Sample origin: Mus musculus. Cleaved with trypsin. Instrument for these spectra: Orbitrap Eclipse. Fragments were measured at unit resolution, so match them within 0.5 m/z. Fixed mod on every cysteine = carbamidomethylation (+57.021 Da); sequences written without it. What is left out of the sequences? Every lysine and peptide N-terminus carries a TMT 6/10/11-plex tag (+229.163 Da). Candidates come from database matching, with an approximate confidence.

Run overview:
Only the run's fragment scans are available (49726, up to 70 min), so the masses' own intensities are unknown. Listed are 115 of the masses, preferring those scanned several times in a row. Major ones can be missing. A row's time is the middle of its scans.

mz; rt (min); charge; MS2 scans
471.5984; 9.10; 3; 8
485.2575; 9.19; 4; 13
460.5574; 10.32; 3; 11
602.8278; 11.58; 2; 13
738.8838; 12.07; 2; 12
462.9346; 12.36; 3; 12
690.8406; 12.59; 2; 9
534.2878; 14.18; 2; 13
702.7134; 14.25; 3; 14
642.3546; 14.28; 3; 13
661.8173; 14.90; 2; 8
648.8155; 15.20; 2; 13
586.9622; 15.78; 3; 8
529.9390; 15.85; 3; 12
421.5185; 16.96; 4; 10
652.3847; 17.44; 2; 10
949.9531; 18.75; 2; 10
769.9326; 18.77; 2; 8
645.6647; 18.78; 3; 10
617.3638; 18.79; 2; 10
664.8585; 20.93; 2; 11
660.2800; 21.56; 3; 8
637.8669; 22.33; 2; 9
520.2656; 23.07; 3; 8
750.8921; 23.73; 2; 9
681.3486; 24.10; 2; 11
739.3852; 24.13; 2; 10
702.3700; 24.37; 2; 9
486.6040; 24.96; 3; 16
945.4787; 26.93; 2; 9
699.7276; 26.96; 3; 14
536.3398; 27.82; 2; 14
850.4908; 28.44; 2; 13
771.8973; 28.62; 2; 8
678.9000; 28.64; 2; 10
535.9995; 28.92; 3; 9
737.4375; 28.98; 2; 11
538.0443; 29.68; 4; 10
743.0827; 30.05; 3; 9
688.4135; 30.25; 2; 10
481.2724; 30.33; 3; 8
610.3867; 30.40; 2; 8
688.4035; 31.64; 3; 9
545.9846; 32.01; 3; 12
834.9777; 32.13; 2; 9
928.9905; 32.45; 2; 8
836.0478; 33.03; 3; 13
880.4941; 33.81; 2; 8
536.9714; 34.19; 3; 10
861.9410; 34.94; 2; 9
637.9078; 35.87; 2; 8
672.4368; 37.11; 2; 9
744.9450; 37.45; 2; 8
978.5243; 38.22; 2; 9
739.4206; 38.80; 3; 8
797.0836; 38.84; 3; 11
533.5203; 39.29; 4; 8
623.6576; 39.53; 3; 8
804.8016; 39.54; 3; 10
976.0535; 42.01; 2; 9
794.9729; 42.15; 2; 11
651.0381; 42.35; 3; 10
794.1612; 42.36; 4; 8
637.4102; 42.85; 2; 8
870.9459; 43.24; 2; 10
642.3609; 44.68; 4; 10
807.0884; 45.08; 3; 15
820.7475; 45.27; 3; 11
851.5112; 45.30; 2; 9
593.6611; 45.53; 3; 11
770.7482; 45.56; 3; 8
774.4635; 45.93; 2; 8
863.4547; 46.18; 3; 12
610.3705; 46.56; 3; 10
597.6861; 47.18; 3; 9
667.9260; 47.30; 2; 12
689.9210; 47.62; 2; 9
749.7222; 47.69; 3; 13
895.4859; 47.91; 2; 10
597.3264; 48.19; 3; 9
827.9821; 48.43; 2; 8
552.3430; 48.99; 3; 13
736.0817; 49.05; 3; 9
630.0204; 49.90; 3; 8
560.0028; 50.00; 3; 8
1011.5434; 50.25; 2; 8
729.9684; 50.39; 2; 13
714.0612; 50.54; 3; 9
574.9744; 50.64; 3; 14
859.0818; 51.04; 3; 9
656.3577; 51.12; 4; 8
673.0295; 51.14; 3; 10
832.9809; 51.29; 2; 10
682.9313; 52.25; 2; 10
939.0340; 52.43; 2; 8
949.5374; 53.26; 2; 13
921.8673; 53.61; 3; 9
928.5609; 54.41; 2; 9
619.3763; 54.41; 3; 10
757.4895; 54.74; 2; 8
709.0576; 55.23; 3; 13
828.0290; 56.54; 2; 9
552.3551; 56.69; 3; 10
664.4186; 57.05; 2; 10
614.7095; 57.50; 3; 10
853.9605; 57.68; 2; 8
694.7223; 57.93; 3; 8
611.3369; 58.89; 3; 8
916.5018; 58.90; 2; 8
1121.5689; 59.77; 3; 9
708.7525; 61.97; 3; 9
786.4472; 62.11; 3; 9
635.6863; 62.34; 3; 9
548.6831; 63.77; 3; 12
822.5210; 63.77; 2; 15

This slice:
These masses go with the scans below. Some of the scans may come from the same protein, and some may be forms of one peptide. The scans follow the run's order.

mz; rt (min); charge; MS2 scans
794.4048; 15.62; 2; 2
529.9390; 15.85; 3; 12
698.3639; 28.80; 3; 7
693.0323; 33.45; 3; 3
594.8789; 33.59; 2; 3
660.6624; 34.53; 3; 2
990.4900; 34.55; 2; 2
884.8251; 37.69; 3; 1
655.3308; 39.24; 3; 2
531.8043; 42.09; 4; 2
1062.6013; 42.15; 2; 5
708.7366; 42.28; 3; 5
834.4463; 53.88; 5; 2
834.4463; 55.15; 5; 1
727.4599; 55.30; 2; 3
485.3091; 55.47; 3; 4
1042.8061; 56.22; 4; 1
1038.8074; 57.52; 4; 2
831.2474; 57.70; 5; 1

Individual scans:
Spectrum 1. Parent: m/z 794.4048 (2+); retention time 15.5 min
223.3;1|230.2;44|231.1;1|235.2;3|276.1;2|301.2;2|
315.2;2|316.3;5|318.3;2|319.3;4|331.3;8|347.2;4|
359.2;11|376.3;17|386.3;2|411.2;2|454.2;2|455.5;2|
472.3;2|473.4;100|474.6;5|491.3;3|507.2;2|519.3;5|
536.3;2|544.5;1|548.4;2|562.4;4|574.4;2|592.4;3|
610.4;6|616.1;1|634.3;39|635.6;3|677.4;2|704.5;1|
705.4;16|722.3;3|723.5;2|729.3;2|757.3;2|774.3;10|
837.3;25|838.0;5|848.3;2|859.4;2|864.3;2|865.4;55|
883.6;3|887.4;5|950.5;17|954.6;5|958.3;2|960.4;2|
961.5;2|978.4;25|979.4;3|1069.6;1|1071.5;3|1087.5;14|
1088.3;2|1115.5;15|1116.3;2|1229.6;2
Explained peaks: 473.4 y2; 865.4 b5; 634.3 b3; 978.4 b6; 837.3 a5; 376.3 y1; 950.5 a6; 705.4 b4; 1115.5 b7; 1087.5 a7; 359.2 b1; 331.3 a1; 610.4 y3; 519.3 b2; 954.6 y6; 592.4 y3-18; 491.3 a2; 979.4 b6 M+1; 883.6 y5; 961.5 b6-17; 1229.6 y8; 677.4 a4; 960.4 b6-18; 1116.3 b7 M+1
What it could be: {"ECDACLHPK": "almost certain"}
Protein: Alcohol dehydrogenase 6A (class V) (Adh6a, E9Q5Z6)

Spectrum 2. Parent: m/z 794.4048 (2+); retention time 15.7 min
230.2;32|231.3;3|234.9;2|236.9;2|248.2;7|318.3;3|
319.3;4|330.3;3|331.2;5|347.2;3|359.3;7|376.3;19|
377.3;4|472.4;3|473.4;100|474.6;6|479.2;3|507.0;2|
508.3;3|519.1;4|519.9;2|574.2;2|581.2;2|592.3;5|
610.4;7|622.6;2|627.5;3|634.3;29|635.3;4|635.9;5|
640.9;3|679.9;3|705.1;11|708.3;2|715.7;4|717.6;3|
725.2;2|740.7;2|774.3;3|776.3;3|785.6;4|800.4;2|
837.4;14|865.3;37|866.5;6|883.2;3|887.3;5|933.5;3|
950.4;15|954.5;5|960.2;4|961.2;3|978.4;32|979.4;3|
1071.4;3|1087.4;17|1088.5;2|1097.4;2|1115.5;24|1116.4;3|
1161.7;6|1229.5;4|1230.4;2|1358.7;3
Same precursor as scan 1 and at about the same time. Shared peaks include scan 1's b5, b6, b7, y1, y2, y3, y6 and y8.
Explained peaks: 473.4 y2; 865.3 b5; 978.4 b6; 634.3 b3; 1115.5 b7; 376.3 y1; 1087.4 a7; 950.4 a6; 837.4 a5; 705.1 b4; 610.4 y3; 331.2 a1; 954.5 y6; 592.3 y3-18; 519.1 b2; 1229.5 y8; 377.3 y1 M+1; 635.3 b3 M+1; 1116.4 b7 M+1; 979.4 b6 M+1; 1097.4 b7-18; 1230.4 y8 M+1
What it could be: {"ECDACLHPK": "almost certain"}
Protein: Alcohol dehydrogenase 6A (class V) (Adh6a, E9Q5Z6)

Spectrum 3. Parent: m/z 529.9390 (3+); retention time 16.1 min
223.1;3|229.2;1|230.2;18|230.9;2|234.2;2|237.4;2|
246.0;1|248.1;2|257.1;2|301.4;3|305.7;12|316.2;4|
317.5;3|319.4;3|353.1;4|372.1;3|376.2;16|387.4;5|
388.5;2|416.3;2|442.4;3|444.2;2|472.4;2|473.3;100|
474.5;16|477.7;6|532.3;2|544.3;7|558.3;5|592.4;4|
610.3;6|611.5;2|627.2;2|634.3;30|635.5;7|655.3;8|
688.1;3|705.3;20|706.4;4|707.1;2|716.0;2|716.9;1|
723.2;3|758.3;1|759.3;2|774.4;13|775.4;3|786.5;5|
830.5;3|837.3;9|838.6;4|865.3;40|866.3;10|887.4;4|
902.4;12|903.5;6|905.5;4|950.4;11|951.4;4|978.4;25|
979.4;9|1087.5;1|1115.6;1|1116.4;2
The same neutral mass as scan 1, at another charge. Shared peaks include scan 1's b3, b4, b5, b6, y1, y2 and y3.
Explained peaks: 473.3 y2; 865.3 b5; 634.3 b3; 978.4 b6; 705.3 b4; 474.5 y2 M+1; 376.2 y1; 305.7 y3^2; 950.4 a6; 866.3 b5 M+1; 837.3 a5; 979.4 b6 M+1; 477.7 y6^2; 610.3 y3; 558.3 b7^2; 592.4 y3-18; 442.4 y5^2; 611.5 y3 M+1
What it could be: {"ECDACLHPK": "almost certain"}
Protein: Alcohol dehydrogenase 6A (class V) (Adh6a, E9Q5Z6)

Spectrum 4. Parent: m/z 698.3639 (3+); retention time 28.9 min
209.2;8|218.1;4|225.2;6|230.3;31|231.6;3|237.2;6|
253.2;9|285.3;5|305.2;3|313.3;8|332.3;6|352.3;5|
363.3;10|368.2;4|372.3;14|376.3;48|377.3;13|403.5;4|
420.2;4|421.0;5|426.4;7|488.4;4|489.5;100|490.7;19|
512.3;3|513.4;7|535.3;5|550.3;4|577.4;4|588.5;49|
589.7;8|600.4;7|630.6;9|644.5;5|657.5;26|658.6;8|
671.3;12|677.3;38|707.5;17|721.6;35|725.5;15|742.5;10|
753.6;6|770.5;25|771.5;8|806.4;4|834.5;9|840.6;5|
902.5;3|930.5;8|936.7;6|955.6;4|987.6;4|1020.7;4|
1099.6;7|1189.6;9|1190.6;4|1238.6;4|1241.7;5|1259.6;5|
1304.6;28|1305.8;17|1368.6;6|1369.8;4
Explained peaks: 489.5 y2; 588.5 y3; 376.3 y1; 721.6 b5; 490.7 y2 M+1; 707.5 y4-18; 725.5 y4; 363.3 y4^2; 834.5 b6; 630.6 y9^2; 589.7 y3 M+1; 1099.6 y8; 753.6 b12^2; 1368.6 b11; 1259.6 y9; 840.6 y5; 1241.7 y9-18; 1369.8 b11 M+1; 577.4 b3; 955.6 y6; 550.3 y8^2
What it could be: {"M(+15.99)ISSGICGSDDHVLK": "almost certain"}
Protein: Alcohol dehydrogenase 6A (class V) (Adh6a, E9Q5Z6)

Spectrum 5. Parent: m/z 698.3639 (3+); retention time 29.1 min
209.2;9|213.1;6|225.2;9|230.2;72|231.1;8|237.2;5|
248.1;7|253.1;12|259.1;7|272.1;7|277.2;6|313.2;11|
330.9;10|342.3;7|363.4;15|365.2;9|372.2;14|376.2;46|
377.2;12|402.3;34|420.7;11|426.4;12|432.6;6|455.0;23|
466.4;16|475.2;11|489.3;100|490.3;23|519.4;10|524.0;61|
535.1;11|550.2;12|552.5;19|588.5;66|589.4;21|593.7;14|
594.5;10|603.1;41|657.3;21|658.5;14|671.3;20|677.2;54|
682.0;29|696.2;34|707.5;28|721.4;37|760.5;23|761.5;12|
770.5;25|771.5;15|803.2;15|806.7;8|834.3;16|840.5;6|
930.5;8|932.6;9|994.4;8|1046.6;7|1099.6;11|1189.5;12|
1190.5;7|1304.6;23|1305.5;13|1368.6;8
The same precursor as scan 4 and at about the same time. Shared peaks include that scan's b11, y1, y2, y3, y4^2, y5, y8 and y8^2.
Explained peaks: 489.3 y2; 588.5 y3; 376.2 y1; 721.4 b5; 707.5 y4-18; 589.4 y3 M+1; 363.4 y4^2; 803.2 b13^2; 550.2 y8^2; 420.7 y9^3 or y5^2; 1099.6 y8; 994.4 b7; 1368.6 b11; 840.5 y5
What it could be: {"M(+15.99)ISSGICGSDDHVLK": "almost certain"}
Protein: Alcohol dehydrogenase 6A (class V) (Adh6a, E9Q5Z6)

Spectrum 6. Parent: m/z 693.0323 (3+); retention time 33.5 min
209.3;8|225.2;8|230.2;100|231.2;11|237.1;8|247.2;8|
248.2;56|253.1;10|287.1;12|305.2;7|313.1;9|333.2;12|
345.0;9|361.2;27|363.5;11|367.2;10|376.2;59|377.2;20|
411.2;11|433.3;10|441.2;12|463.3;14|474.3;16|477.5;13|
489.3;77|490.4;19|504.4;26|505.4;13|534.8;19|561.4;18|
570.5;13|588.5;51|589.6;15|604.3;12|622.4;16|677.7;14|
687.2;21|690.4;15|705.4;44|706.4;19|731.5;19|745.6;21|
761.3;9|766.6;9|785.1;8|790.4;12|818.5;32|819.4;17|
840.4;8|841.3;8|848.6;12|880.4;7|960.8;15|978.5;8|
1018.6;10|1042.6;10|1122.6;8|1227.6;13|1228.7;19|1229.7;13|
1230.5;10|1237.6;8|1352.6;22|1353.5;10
Compared with scan 4, the neutral mass is about 15.99 Da lighter. Recurring here: scan 4's y1, y2, y3, y4^2 and y5. Shifted by that mass, divided by the ion's charge: scan 4's b3 to 561.4, b5 to 705.4, b6 to 818.5, b11 to 1352.6, b12^2 to 745.6.
Explained peaks: 489.3 y2; 376.2 y1; 588.5 y3; 705.4 b5; 818.5 b6; 361.2 b1; 1352.6 b11; 745.6 b12^2; 377.2 y1 M+1; 706.4 b5 M+1; 490.4 y2 M+1; 561.4 b3; 819.4 b6 M+1; 474.3 b2; 589.6 y3 M+1; 790.4 a6; 333.2 a1; 363.5 y4^2; 1353.5 b11 M+1; 367.2 y8^3; 1042.6 y7; 1122.6 b9; 978.5 b7; 840.4 y5; 1237.6 b10
What it could be: {"MISSGICGSDDHVLK": "almost certain"}
Protein: Alcohol dehydrogenase 6A (class V) (Adh6a, E9Q5Z6)

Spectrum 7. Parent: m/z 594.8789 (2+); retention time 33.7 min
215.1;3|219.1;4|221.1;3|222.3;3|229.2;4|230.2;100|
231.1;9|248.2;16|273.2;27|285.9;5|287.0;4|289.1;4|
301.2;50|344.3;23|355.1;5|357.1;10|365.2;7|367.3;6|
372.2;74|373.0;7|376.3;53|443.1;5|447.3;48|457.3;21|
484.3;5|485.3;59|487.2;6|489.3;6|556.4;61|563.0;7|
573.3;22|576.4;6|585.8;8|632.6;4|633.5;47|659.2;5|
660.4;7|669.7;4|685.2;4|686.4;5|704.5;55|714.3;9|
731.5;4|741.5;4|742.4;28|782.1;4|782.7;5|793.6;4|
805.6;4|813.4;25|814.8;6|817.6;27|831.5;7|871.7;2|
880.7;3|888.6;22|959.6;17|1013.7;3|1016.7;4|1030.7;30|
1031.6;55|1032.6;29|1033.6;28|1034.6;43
Explained peaks: 372.2 b2; 556.4 b4; 485.3 b3; 704.5 y4; 376.3 y1; 301.2 b1; 447.3 y2; 633.5 y3; 742.4 b5; 273.2 a1; 817.6 y5; 813.4 b6; 344.3 a2; 888.6 y6; 457.3 a3; 373.0 b2 M+1; 686.4 y4-18
What it could be: {"AAIAWAK": "almost certain"}
Protein: Alcohol dehydrogenase 6A (class V) (Adh6a, E9Q5Z6)

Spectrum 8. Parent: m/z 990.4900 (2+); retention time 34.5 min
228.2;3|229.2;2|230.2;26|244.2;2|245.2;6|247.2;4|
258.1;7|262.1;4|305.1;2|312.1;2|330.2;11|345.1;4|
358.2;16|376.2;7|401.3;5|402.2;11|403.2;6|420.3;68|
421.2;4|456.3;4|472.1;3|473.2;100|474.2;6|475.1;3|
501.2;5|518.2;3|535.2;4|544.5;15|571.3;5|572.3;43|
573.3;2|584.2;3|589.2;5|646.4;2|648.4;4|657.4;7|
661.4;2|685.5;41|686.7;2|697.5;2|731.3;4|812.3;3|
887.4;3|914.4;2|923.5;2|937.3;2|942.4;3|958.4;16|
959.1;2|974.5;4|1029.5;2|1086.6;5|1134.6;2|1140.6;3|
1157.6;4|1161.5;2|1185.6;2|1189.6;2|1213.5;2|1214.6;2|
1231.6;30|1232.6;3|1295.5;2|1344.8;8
Explained peaks: 473.2 b2; 420.3 y4; 572.3 b3; 685.5 b4; 358.2 b1; 544.5 a3; 330.2 a1; 402.2 y4-18; 657.4 a4; 474.2 b2 M+1; 245.2 y2-17; 1086.6 b8; 262.1 y2; 1157.6 a9; 421.2 y4 M+1; 345.1 y3-18; 535.2 y5; 456.3 b2-17; 518.2 y5-17; 942.4 b6; 573.3 b3 M+1; 1185.6 b9; 244.2 y2-18; 1029.5 b7
What it could be: {"QDVLPCSGVM(+15.99)LDGTSR": "almost certain"}
Protein: Alcohol dehydrogenase 6A (class V) (Adh6a, E9Q5Z6)

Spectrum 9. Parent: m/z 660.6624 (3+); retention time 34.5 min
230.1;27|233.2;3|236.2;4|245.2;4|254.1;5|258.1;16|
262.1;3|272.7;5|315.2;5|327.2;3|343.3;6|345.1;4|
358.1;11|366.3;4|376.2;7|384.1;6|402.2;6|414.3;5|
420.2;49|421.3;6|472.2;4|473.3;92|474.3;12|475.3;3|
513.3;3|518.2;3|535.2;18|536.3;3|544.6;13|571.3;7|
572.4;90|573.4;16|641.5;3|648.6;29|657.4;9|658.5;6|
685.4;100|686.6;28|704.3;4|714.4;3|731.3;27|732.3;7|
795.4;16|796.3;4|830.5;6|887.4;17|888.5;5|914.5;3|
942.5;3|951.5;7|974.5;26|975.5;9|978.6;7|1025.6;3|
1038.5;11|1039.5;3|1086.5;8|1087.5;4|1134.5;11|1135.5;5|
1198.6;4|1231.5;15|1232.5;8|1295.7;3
Same neutral mass as scan 8, in a different charge state and at about the same time. The peaks in common include that scan's b2, b3, b4, b6, b8, y2, y4 and y5.
Explained peaks: 685.4 b4; 473.3 b2; 572.4 b3; 420.2 y4; 648.6 y12^2; 535.2 y5; 573.4 b3 M+1; 795.4 y7; 474.3 b2 M+1; 1038.5 y10; 358.1 b1; 657.4 a4; 1086.5 b8; 951.5 y9; 402.2 y4-18; 421.3 y4 M+1; 245.2 y2-17; 1198.6 y11; 1087.5 b8 M+1; 796.3 y7 M+1; 1295.7 y12; 1039.5 y10 M+1; 942.5 b6; 518.2 y5-17; 714.4 b11-18^2; 262.1 y2; 914.5 a6; 536.3 y5 M+1
What it could be: {"QDVLPCSGVM(+15.99)LDGTSR": "almost certain"}
Protein: Alcohol dehydrogenase 6A (class V) (Adh6a, E9Q5Z6)

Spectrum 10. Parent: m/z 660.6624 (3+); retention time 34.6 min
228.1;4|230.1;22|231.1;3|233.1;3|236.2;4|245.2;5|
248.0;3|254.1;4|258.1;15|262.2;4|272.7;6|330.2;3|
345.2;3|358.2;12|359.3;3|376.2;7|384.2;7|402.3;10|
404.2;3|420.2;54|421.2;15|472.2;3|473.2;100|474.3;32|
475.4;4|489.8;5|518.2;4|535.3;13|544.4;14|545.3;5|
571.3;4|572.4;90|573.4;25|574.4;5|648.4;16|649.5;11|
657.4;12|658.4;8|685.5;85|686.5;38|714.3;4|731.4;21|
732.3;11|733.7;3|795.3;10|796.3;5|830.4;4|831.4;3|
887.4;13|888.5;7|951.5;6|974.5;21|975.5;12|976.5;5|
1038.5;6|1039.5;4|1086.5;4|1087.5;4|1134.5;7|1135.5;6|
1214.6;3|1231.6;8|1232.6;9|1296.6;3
The same precursor as scan 9 and at about the same time. Recurring here: that scan's b4, b8, y2, y4, y5, y7, y9 and y10.
Explained peaks: 473.2 b2; 572.4 b3; 685.5 b4; 420.2 y4; 686.5 b4 M+1; 474.3 b2 M+1; 573.4 b3 M+1; 648.4 y6 or y12^2; 421.2 y4 M+1; 544.4 a3; 535.3 y5; 358.2 b1; 657.4 a4; 795.3 y7; 402.3 y4-18; 1038.5 y10; 951.5 y9; 245.2 y2-17; 796.3 y7 M+1; 1039.5 y10 M+1; 518.2 y5-17; 1086.5 b8; 262.2 y2; 330.2 a1; 359.3 b1 M+1; 345.2 y3-18
What it could be: {"QDVLPCSGVM(+15.99)LDGTSR": "almost certain"}
Protein: Alcohol dehydrogenase 6A (class V) (Adh6a, E9Q5Z6)

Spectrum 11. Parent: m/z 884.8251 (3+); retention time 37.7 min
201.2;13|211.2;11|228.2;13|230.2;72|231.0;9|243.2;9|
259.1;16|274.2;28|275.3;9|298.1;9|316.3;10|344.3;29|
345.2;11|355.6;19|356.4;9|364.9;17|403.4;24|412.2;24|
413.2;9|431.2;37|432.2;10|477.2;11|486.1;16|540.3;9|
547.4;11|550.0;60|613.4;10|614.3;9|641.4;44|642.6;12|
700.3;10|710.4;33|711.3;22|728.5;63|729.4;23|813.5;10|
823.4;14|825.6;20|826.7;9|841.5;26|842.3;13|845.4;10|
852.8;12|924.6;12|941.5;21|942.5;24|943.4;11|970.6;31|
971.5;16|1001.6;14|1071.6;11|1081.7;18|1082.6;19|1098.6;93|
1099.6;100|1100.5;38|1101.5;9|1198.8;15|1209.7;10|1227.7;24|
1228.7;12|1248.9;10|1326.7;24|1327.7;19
Explained peaks: 1099.6 b8; 1098.6 y8; 728.5 b5; 550.0 y8^2; 641.4 b4; 1100.5 b8 M+1; 431.2 b2; 710.4 b5-18; 970.6 b7; 344.3 b1; 274.2 y2; 841.5 b6; 403.4 y3 or a2; 1326.7 y10 or b10; 1227.7 y9; 729.4 b5 M+1; 1081.7 y8-17 or b8-18; 971.5 b7 M+1; 1198.8 b9; 823.4 b6-18; 1001.6 y7; 842.3 b6 M+1; 1228.7 y9 M+1; 642.6 b4 M+1; 547.4 y5; 1071.6 a8; 613.4 a4; 813.5 a6; 432.2 b2 M+1; 1209.7 y9-18; 316.3 a1
What it could be: {"NSPLSIEEVQVEPPKSGEVR": "almost certain"}
Protein: Alcohol dehydrogenase 6A (class V) (Adh6a, E9Q5Z6)

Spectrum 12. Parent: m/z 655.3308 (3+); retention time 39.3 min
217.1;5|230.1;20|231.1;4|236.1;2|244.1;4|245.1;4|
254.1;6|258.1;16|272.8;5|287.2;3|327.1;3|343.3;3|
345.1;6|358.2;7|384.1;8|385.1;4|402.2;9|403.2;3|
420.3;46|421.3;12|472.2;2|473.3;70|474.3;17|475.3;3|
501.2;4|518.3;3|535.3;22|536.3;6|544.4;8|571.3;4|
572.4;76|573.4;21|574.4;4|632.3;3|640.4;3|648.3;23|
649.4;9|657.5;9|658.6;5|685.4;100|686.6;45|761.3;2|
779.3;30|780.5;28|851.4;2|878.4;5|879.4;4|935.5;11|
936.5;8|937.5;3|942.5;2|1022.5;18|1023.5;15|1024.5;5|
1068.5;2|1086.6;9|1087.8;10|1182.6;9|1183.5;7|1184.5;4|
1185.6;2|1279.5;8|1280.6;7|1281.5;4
Against scan 9, the neutral mass is about 15.99 Da lighter. The peaks in common include that scan's b1, b2, b3, b4, b6, b8, y4 and y5. Shifted by that mass: scan 9's y7 to 779.3, y9 to 935.5, y10 to 1022.5, y11 to 1182.6, y12 to 1279.5.
Explained peaks: 685.4 b4; 572.4 b3; 473.3 b2; 420.3 y4; 779.3 y7; 648.3 y6; 535.3 y5; 573.4 b3 M+1; 1022.5 y10; 474.3 b2 M+1; 1023.5 y10 M+1; 421.3 y4 M+1; 935.5 y9; 1086.6 b8; 657.5 a4; 402.2 y4-18; 1182.6 y11; 649.4 y6 M+1; 1279.5 y12; 936.5 y9 M+1; 1280.6 y12 M+1; 358.2 b1; 1183.5 y11 M+1; 536.3 y5 M+1; 878.4 y8; 245.1 y2-17; 879.4 y8 M+1; 244.1 y2-18; 640.4 y12^2; 518.3 y5-17; 942.5 b6; 1068.5 b8-18; 761.3 y7-18; 1185.6 b9
What it could be: {"QDVLPCSGVMLDGTSR": "almost certain"}
Protein: Alcohol dehydrogenase 6A (class V) (Adh6a, E9Q5Z6)

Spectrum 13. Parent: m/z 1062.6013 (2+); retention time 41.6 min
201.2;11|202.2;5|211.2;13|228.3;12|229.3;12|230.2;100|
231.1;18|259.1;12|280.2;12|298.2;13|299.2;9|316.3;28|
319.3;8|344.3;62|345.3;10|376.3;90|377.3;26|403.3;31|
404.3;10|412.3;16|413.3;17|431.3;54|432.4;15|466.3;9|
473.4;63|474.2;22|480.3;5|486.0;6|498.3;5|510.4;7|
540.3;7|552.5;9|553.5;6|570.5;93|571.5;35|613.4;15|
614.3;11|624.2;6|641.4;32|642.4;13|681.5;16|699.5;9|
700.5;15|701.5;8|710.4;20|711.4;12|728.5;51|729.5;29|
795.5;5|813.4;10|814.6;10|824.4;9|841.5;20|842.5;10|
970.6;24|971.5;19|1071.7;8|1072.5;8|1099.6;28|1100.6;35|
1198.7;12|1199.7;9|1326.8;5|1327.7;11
Relative to scan 11, the neutral mass is about 528.27 Da lighter. Shared peaks include scan 11's b1, b2, b4, b5, b6, b7, b8 and b9. Shifted by that mass: that scan's y7 to 473.4 (y2 here), y8 to 570.5 (y3 here), y9 to 699.5 (y4 here).
Explained peaks: 570.5 y3; 376.3 y1; 473.4 y2; 344.3 b1; 431.3 b2; 728.5 b5; 571.5 y3 M+1; 641.4 b4; 403.3 a2; 729.5 b5 M+1; 1099.6 b8; 316.3 a1; 377.3 y1 M+1; 970.6 b7; 474.2 y2 M+1; 841.5 b6; 710.4 b5-18; 971.5 b7 M+1; 413.3 b2-18; 681.5 y4-18; 700.5 a5; 432.4 b2 M+1; 613.4 a4; 1198.7 b9; 842.5 b6 M+1; 813.4 a6; 1199.7 b9 M+1; 699.5 y4; 1071.7 a8; 510.4 b3-18; 624.2 b4-17; 1326.8 b10
What it could be: {"NSPLSIEEVQVEPPK": "almost certain"}
Protein: Alcohol dehydrogenase 6A (class V) (Adh6a, E9Q5Z6)

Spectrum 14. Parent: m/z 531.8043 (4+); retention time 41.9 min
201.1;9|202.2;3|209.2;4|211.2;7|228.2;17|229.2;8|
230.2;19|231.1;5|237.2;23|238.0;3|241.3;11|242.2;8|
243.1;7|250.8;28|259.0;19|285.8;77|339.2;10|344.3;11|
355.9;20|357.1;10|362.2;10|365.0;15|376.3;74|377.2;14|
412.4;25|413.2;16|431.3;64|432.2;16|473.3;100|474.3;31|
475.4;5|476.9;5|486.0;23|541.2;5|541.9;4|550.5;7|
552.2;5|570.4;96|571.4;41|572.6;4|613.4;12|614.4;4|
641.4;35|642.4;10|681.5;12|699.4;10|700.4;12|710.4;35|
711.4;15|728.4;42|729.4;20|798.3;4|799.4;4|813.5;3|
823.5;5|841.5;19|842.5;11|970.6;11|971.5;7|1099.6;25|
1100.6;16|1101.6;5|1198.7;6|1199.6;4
Same neutral mass as scan 13, at another charge and at about the same time. Shared peaks include that scan's b5, b6, b7, b8, b9, y1, y2 and y3.
Explained peaks: 473.3 y2; 570.4 y3; 285.8 y3^2; 376.3 y1; 431.3 b2; 728.4 b5; 571.4 y3 M+1; 641.4 b4; 710.4 b5-18; 474.3 y2 M+1; 1099.6 b8; 237.2 y2^2; 486.0 b7^2; 729.4 b5 M+1; 841.5 b6; 432.2 b2 M+1; 1100.6 b8 M+1; 365.0 b5^2; 377.2 y1 M+1; 613.4 a4; 700.4 a5; 681.5 y4-18; 970.6 b7; 344.3 b1; 842.5 b6 M+1; 699.4 y4 or y10^2; 971.5 b7 M+1; 550.5 b8^2; 1198.7 b9; 823.5 b6-18; 541.2 b8-18^2; 476.9 b7-18^2; 1199.6 b9 M+1
What it could be: {"NSPLSIEEVQVEPPK": "almost certain"}
Protein: Alcohol dehydrogenase 6A (class V) (Adh6a, E9Q5Z6)

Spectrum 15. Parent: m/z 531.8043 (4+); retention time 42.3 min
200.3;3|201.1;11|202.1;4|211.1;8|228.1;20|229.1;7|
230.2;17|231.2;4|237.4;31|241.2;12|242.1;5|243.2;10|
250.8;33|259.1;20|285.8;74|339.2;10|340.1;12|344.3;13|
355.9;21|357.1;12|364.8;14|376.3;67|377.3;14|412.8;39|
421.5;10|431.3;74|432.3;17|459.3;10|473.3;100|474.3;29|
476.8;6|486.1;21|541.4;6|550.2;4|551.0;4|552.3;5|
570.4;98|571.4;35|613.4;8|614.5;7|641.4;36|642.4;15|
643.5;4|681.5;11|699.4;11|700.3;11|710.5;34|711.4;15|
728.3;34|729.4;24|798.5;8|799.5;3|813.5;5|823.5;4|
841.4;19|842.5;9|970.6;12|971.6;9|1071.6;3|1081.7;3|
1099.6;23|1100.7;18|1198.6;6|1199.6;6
Same precursor as scan 14 and at about the same time. Shared peaks include that scan's b8, b8^2, b9, y1, y2, y2^2, y3 and y3^2.
Explained peaks: 473.3 y2; 570.4 y3; 285.8 y3^2; 431.3 b2; 376.3 y1; 641.4 b4; 571.4 y3 M+1; 710.5 b5-18; 728.3 b5; 237.4 y2^2; 474.3 y2 M+1; 1099.6 b8; 486.1 b7^2; 841.4 b6; 1100.7 b8 M+1; 432.3 b2 M+1; 364.8 b5^2; 377.3 y1 M+1; 344.3 b1; 970.6 b7; 681.5 y4-18; 699.4 y4 or y10^2; 842.5 b6 M+1; 971.6 b7 M+1; 798.5 y5; 613.4 a4; 1198.6 b9; 541.4 b8-18^2; 476.8 b7-18^2; 552.3 y3-18; 813.5 a6; 823.5 b6-18; 550.2 b8^2; 799.5 y5 M+1; 1081.7 b8-18
What it could be: {"NSPLSIEEVQVEPPK": "almost certain"}
Protein: Alcohol dehydrogenase 6A (class V) (Adh6a, E9Q5Z6)

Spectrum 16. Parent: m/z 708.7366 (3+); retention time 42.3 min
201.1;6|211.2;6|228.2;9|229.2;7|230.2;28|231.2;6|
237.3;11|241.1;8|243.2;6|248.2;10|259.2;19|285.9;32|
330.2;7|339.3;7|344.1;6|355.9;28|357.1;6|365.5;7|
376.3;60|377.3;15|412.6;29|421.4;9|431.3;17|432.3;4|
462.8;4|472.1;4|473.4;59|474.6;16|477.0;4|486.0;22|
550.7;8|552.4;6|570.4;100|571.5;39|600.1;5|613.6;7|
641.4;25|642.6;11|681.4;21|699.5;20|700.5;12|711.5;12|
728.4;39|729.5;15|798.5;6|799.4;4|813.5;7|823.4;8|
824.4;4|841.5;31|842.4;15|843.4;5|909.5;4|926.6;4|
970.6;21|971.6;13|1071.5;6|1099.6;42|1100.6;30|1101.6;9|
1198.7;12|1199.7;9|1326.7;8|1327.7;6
The same neutral mass as scan 13, in a different charge state. Recurring here: that scan's b7, b8, b9, b10, y1, y2, y3 and y4.
Explained peaks: 570.4 y3; 376.3 y1; 473.4 y2; 1099.6 b8; 571.5 y3 M+1; 728.4 b5; 285.9 y3^2; 841.5 b6; 1100.6 b8 M+1; 641.4 b4; 486.0 b7^2; 681.4 y4-18; 970.6 b7; 699.5 y4; 431.3 b2; 474.6 y2 M+1; 842.4 b6 M+1; 729.5 b5 M+1; 377.3 y1 M+1; 971.6 b7 M+1; 1198.7 b9; 711.5 b5-17; 237.3 y2^2; 421.4 b6^2; 1199.7 b9 M+1; 1326.7 b10; 813.5 a6; 1327.7 b10 M+1; 344.1 b1; 798.5 y5; 552.4 y3-18; 926.6 y6; 909.5 y6-17; 432.3 b2 M+1
What it could be: {"NSPLSIEEVQVEPPK": "almost certain"}
Protein: Alcohol dehydrogenase 6A (class V) (Adh6a, E9Q5Z6)

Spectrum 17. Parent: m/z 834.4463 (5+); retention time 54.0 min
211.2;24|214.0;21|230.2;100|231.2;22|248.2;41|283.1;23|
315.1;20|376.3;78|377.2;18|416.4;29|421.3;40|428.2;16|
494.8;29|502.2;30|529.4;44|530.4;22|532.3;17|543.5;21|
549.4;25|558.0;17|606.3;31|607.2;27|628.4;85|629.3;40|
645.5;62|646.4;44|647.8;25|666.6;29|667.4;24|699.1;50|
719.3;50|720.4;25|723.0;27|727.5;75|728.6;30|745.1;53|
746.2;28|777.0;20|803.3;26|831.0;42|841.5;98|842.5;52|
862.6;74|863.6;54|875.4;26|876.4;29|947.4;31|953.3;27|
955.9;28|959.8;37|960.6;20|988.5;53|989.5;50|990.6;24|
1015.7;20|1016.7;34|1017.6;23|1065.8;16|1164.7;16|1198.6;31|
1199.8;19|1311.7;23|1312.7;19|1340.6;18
Explained peaks: 841.5 b6; 628.4 b4; 376.3 y1; 727.5 b5; 645.5 y4; 988.5 b7; 842.5 b6 M+1; 699.1 y8^2; 529.4 b3; 831.0 prec-18^5; 629.3 b4 M+1; 1198.6 b9; 728.6 b5 M+1; 416.4 b2; 953.3 y24^3; 1311.7 b10; 543.5 b8^2; 777.0 y10^2; 1015.7 b18^2; 1199.8 b9 M+1; 1312.7 b10 M+1; 377.2 y1 M+1
What it could be: {"GELVVNFPLIPGHEGAGIVESVGDGVCSM(+15.99)KPGDK": "highly likely"}
Protein: Alcohol dehydrogenase 6A (class V) (Adh6a, E9Q5Z6)

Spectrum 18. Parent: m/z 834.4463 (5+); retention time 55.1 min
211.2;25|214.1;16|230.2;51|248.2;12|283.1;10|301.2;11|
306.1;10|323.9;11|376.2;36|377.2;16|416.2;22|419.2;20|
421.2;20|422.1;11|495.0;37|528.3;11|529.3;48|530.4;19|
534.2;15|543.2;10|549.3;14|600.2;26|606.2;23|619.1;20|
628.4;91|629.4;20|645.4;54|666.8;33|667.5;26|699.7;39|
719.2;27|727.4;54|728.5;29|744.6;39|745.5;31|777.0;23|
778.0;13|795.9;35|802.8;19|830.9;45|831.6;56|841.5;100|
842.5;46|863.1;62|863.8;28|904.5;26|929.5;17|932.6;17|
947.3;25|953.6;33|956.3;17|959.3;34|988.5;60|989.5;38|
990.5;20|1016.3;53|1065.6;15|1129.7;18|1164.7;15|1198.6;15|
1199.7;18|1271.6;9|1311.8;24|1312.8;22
The same precursor as scan 17. Recurring here: scan 17's b5, b6, b7, b9, b10, y1, y4 and y10^2.
Explained peaks: 841.5 b6; 628.4 b4; 863.1 y12^2; 988.5 b7; 645.4 y4; 727.4 b5; 529.3 b3; 842.5 b6 M+1; 830.9 prec-18^5; 989.5 b7 M+1; 376.2 y1; 959.3 b17^2; 728.5 b5 M+1; 1311.8 b10; 777.0 y10^2; 416.2 b2; 1312.8 b10 M+1; 619.1 y7^2; 629.4 b4 M+1; 530.4 b3 M+1; 1129.7 b20^2; 1198.6 b9
What it could be: {"GELVVNFPLIPGHEGAGIVESVGDGVCSM(+15.99)KPGDK": "highly likely"}
Protein: Alcohol dehydrogenase 6A (class V) (Adh6a, E9Q5Z6)

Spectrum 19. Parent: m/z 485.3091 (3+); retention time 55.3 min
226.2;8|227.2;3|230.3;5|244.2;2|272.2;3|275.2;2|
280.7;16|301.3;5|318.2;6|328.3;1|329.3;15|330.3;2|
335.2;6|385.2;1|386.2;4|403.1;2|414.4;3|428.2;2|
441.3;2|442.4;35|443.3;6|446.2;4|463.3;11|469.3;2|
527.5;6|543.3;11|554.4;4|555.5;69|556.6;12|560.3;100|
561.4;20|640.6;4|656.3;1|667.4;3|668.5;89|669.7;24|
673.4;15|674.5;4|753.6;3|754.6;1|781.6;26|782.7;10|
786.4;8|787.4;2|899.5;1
Explained peaks: 560.3 y4; 668.5 b4; 555.5 b3; 442.4 b2; 781.6 b5; 669.7 b4 M+1; 561.4 y4 M+1; 280.7 y4^2; 329.3 b1; 673.4 y5; 556.6 b3 M+1; 543.3 y4-17; 463.3 y3; 782.7 b5 M+1; 786.4 y6; 443.3 b2 M+1; 527.5 a3; 318.2 y2-17; 335.2 y2; 301.3 a1; 446.2 y3-17; 674.5 y5 M+1; 414.4 a2; 787.4 y6 M+1; 899.5 y7
What it could be: {"VLILIIPQCR": "almost certain"}
Protein: Alcohol dehydrogenase 6A (class V) (Adh6a, E9Q5Z6)

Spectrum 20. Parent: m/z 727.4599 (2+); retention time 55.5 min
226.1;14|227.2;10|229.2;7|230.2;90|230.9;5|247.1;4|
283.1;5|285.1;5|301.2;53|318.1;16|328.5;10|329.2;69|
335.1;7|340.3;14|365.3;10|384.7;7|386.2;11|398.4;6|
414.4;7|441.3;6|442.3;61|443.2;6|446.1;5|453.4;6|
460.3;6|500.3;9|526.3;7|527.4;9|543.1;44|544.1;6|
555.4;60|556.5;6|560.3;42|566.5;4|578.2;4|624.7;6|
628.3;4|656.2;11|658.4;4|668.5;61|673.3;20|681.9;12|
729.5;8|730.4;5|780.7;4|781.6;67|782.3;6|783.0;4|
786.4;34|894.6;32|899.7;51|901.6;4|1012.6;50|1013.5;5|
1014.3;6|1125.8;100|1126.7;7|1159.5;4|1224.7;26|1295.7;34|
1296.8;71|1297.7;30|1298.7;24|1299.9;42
Same neutral mass as scan 19, in a different charge state and at about the same time. Recurring here: that scan's b3, b4, b5, y2, y4, y5, y6 and y7.
Explained peaks: 1125.8 y9; 329.2 b1; 781.6 b5; 442.3 b2; 668.5 b4; 555.4 b3; 301.2 a1; 899.7 y7; 1012.6 y8; 560.3 y4; 786.4 y6; 894.6 b6; 673.3 y5; 318.1 y2-17; 656.2 y5-17; 527.4 a3; 335.1 y2; 1126.7 y9 M+1; 414.4 a2; 556.5 b3 M+1; 443.2 b2 M+1; 1013.5 y8 M+1
What it could be: {"VLILIIPQCR": "almost certain"}
Protein: Alcohol dehydrogenase 6A (class V) (Adh6a, E9Q5Z6)

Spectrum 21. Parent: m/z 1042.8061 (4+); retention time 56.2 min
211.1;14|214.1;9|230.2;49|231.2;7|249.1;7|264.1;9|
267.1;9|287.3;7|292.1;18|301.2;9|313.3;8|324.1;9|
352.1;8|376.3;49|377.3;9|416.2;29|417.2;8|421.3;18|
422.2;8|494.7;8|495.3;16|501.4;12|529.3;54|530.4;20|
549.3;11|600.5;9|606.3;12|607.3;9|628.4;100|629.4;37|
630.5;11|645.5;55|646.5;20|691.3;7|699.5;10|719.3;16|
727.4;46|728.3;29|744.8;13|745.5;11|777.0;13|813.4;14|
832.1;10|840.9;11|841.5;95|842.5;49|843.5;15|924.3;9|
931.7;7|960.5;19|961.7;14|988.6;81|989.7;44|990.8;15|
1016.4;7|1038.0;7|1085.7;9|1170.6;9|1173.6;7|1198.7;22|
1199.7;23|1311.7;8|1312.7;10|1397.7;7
Same neutral mass as scan 17, in a different charge state, but 2 min later. Recurring here: that scan's b5, b6, b7, b9, b10, y1, y4 and y10^2.
Explained peaks: 628.4 b4; 841.5 b6; 988.6 b7; 645.5 y4; 529.3 b3; 376.3 y1; 842.5 b6 M+1; 727.4 b5; 989.7 b7 M+1; 629.4 b4 M+1; 416.2 b2; 1198.7 b9; 646.5 y4 M+1; 530.4 b3 M+1; 960.5 a7; 421.3 b6^2; 813.4 y20^3 or a6; 777.0 y10^2; 501.4 a3; 699.5 a5; 1085.7 b8; 377.3 y1 M+1; 1311.7 b10; 417.2 b2 M+1; 287.3 b1; 1173.6 b21^2
What it could be: {"GELVVNFPLIPGHEGAGIVESVGDGVCSM(+15.99)KPGDK": "highly likely"}
Protein: Alcohol dehydrogenase 6A (class V) (Adh6a, E9Q5Z6)

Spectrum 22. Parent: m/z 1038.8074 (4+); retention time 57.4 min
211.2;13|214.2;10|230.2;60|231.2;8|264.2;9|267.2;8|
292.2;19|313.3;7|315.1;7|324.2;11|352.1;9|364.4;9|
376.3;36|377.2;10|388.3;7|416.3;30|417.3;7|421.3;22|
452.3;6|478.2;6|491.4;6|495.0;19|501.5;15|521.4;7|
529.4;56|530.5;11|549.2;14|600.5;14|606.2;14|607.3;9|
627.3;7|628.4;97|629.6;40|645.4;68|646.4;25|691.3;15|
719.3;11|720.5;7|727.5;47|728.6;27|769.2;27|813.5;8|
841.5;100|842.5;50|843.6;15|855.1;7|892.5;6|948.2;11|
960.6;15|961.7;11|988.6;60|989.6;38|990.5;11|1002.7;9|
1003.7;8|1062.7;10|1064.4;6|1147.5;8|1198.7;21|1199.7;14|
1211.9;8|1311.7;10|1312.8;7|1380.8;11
Against scan 17, the neutral mass is about 15.99 Da lighter. Recurring here: that scan's b4, b5, b6, b7, b9, b10, y1 and y4. Shifted by that mass, divided by the ion's charge: that scan's y10^2 to 769.2.
Explained peaks: 841.5 b6; 628.4 b4; 645.4 y4; 988.6 b7; 529.4 b3; 842.5 b6 M+1; 727.5 b5; 629.6 b4 M+1; 989.6 b7 M+1; 376.3 y1; 416.3 b2; 769.2 y10^2; 728.6 b5 M+1; 646.4 y4 M+1; 421.3 b6^2; 1198.7 b9; 495.0 b7^2; 960.6 a7; 1199.7 b9 M+1; 600.5 a4; 530.5 b3 M+1; 1380.8 y8; 948.2 y14^2 or y24^3; 377.2 y1 M+1; 1311.7 b10; 1002.7 y5; 364.4 b5^2; 813.5 a6; 1312.8 b10 M+1; 855.1 y12^2; 417.3 b2 M+1; 388.3 a2; 491.4 y2
What it could be: {"GELVVNFPLIPGHEGAGIVESVGDGVCSMKPGDK": "almost certain"}
Protein: Alcohol dehydrogenase 6A (class V) (Adh6a, E9Q5Z6)

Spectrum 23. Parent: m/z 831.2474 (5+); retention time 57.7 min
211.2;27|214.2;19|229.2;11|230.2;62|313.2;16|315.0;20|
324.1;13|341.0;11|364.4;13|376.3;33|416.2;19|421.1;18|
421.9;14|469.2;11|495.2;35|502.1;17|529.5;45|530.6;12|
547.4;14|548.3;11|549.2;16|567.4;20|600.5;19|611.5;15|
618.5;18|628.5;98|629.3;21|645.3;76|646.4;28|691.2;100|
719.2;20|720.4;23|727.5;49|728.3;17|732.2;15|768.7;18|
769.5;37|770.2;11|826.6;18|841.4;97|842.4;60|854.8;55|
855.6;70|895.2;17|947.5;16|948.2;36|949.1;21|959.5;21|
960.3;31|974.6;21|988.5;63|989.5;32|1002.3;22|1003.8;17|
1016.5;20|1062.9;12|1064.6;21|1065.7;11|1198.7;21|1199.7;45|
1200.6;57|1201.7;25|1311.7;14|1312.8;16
The same neutral mass as scan 22, in a different charge state and at about the same time. Shared peaks include that scan's b5, b6, b7, b9, b10, y1, y4 and y12^2.
Explained peaks: 691.2 y8^2; 628.5 b4; 841.4 b6; 645.3 y4; 988.5 b7; 842.4 b6 M+1; 854.8 y12^2; 727.5 b5; 529.5 b3; 948.2 y14^2 or y24^3; 376.3 y1; 989.5 b7 M+1; 646.4 y4 M+1; 959.5 b17^2; 629.3 b4 M+1; 1198.7 b9; 567.4 y6^2; 416.2 b2; 826.6 y11^2; 728.3 b5 M+1; 502.1 y5^2; 895.2 b15^2; 1311.7 b10; 530.6 b3 M+1
What it could be: {"GELVVNFPLIPGHEGAGIVESVGDGVCSMKPGDK": "almost certain"}
Protein: Alcohol dehydrogenase 6A (class V) (Adh6a, E9Q5Z6)

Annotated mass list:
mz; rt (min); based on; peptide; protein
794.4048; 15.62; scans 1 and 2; ECDACLHPK; Adh6a
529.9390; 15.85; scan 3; ECDACLHPK; Adh6a
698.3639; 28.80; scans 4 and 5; M(+15.99)ISSGICGSDDHVLK; Adh6a
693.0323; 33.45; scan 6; MISSGICGSDDHVLK; Adh6a
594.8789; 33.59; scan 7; AAIAWAK; Adh6a
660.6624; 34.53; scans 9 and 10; QDVLPCSGVM(+15.99)LDGTSR; Adh6a
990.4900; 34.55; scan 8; QDVLPCSGVM(+15.99)LDGTSR; Adh6a
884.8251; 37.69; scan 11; NSPLSIEEVQVEPPKSGEVR; Adh6a
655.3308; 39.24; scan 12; QDVLPCSGVMLDGTSR; Adh6a
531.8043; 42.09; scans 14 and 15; NSPLSIEEVQVEPPK; Adh6a
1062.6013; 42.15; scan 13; NSPLSIEEVQVEPPK; Adh6a
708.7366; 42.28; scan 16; NSPLSIEEVQVEPPK; Adh6a
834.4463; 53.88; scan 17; GELVVNFPLIPGHEGAGIVESVGDGVCSM(+15.99)KPGDK; Adh6a
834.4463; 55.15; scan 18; GELVVNFPLIPGHEGAGIVESVGDGVCSM(+15.99)KPGDK; Adh6a
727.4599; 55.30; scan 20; VLILIIPQCR; Adh6a
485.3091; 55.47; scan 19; VLILIIPQCR; Adh6a
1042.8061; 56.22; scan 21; GELVVNFPLIPGHEGAGIVESVGDGVCSM(+15.99)KPGDK; Adh6a
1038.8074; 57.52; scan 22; GELVVNFPLIPGHEGAGIVESVGDGVCSMKPGDK; Adh6a
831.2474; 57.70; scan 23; GELVVNFPLIPGHEGAGIVESVGDGVCSMKPGDK; Adh6a

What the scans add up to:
- Scans 1, 2, 3, 4, 5, 6, 7, 8, 9, 10, 11, 12, 13, 14, 15, 16, 17, 18, 19, 20, 21, 22 and 23: 8 peptides of Alcohol dehydrogenase 6A (class V) (Adh6a, E9Q5Z6). These scans cover residues 12-38, 41-108 and 115-130 of its 375 residues.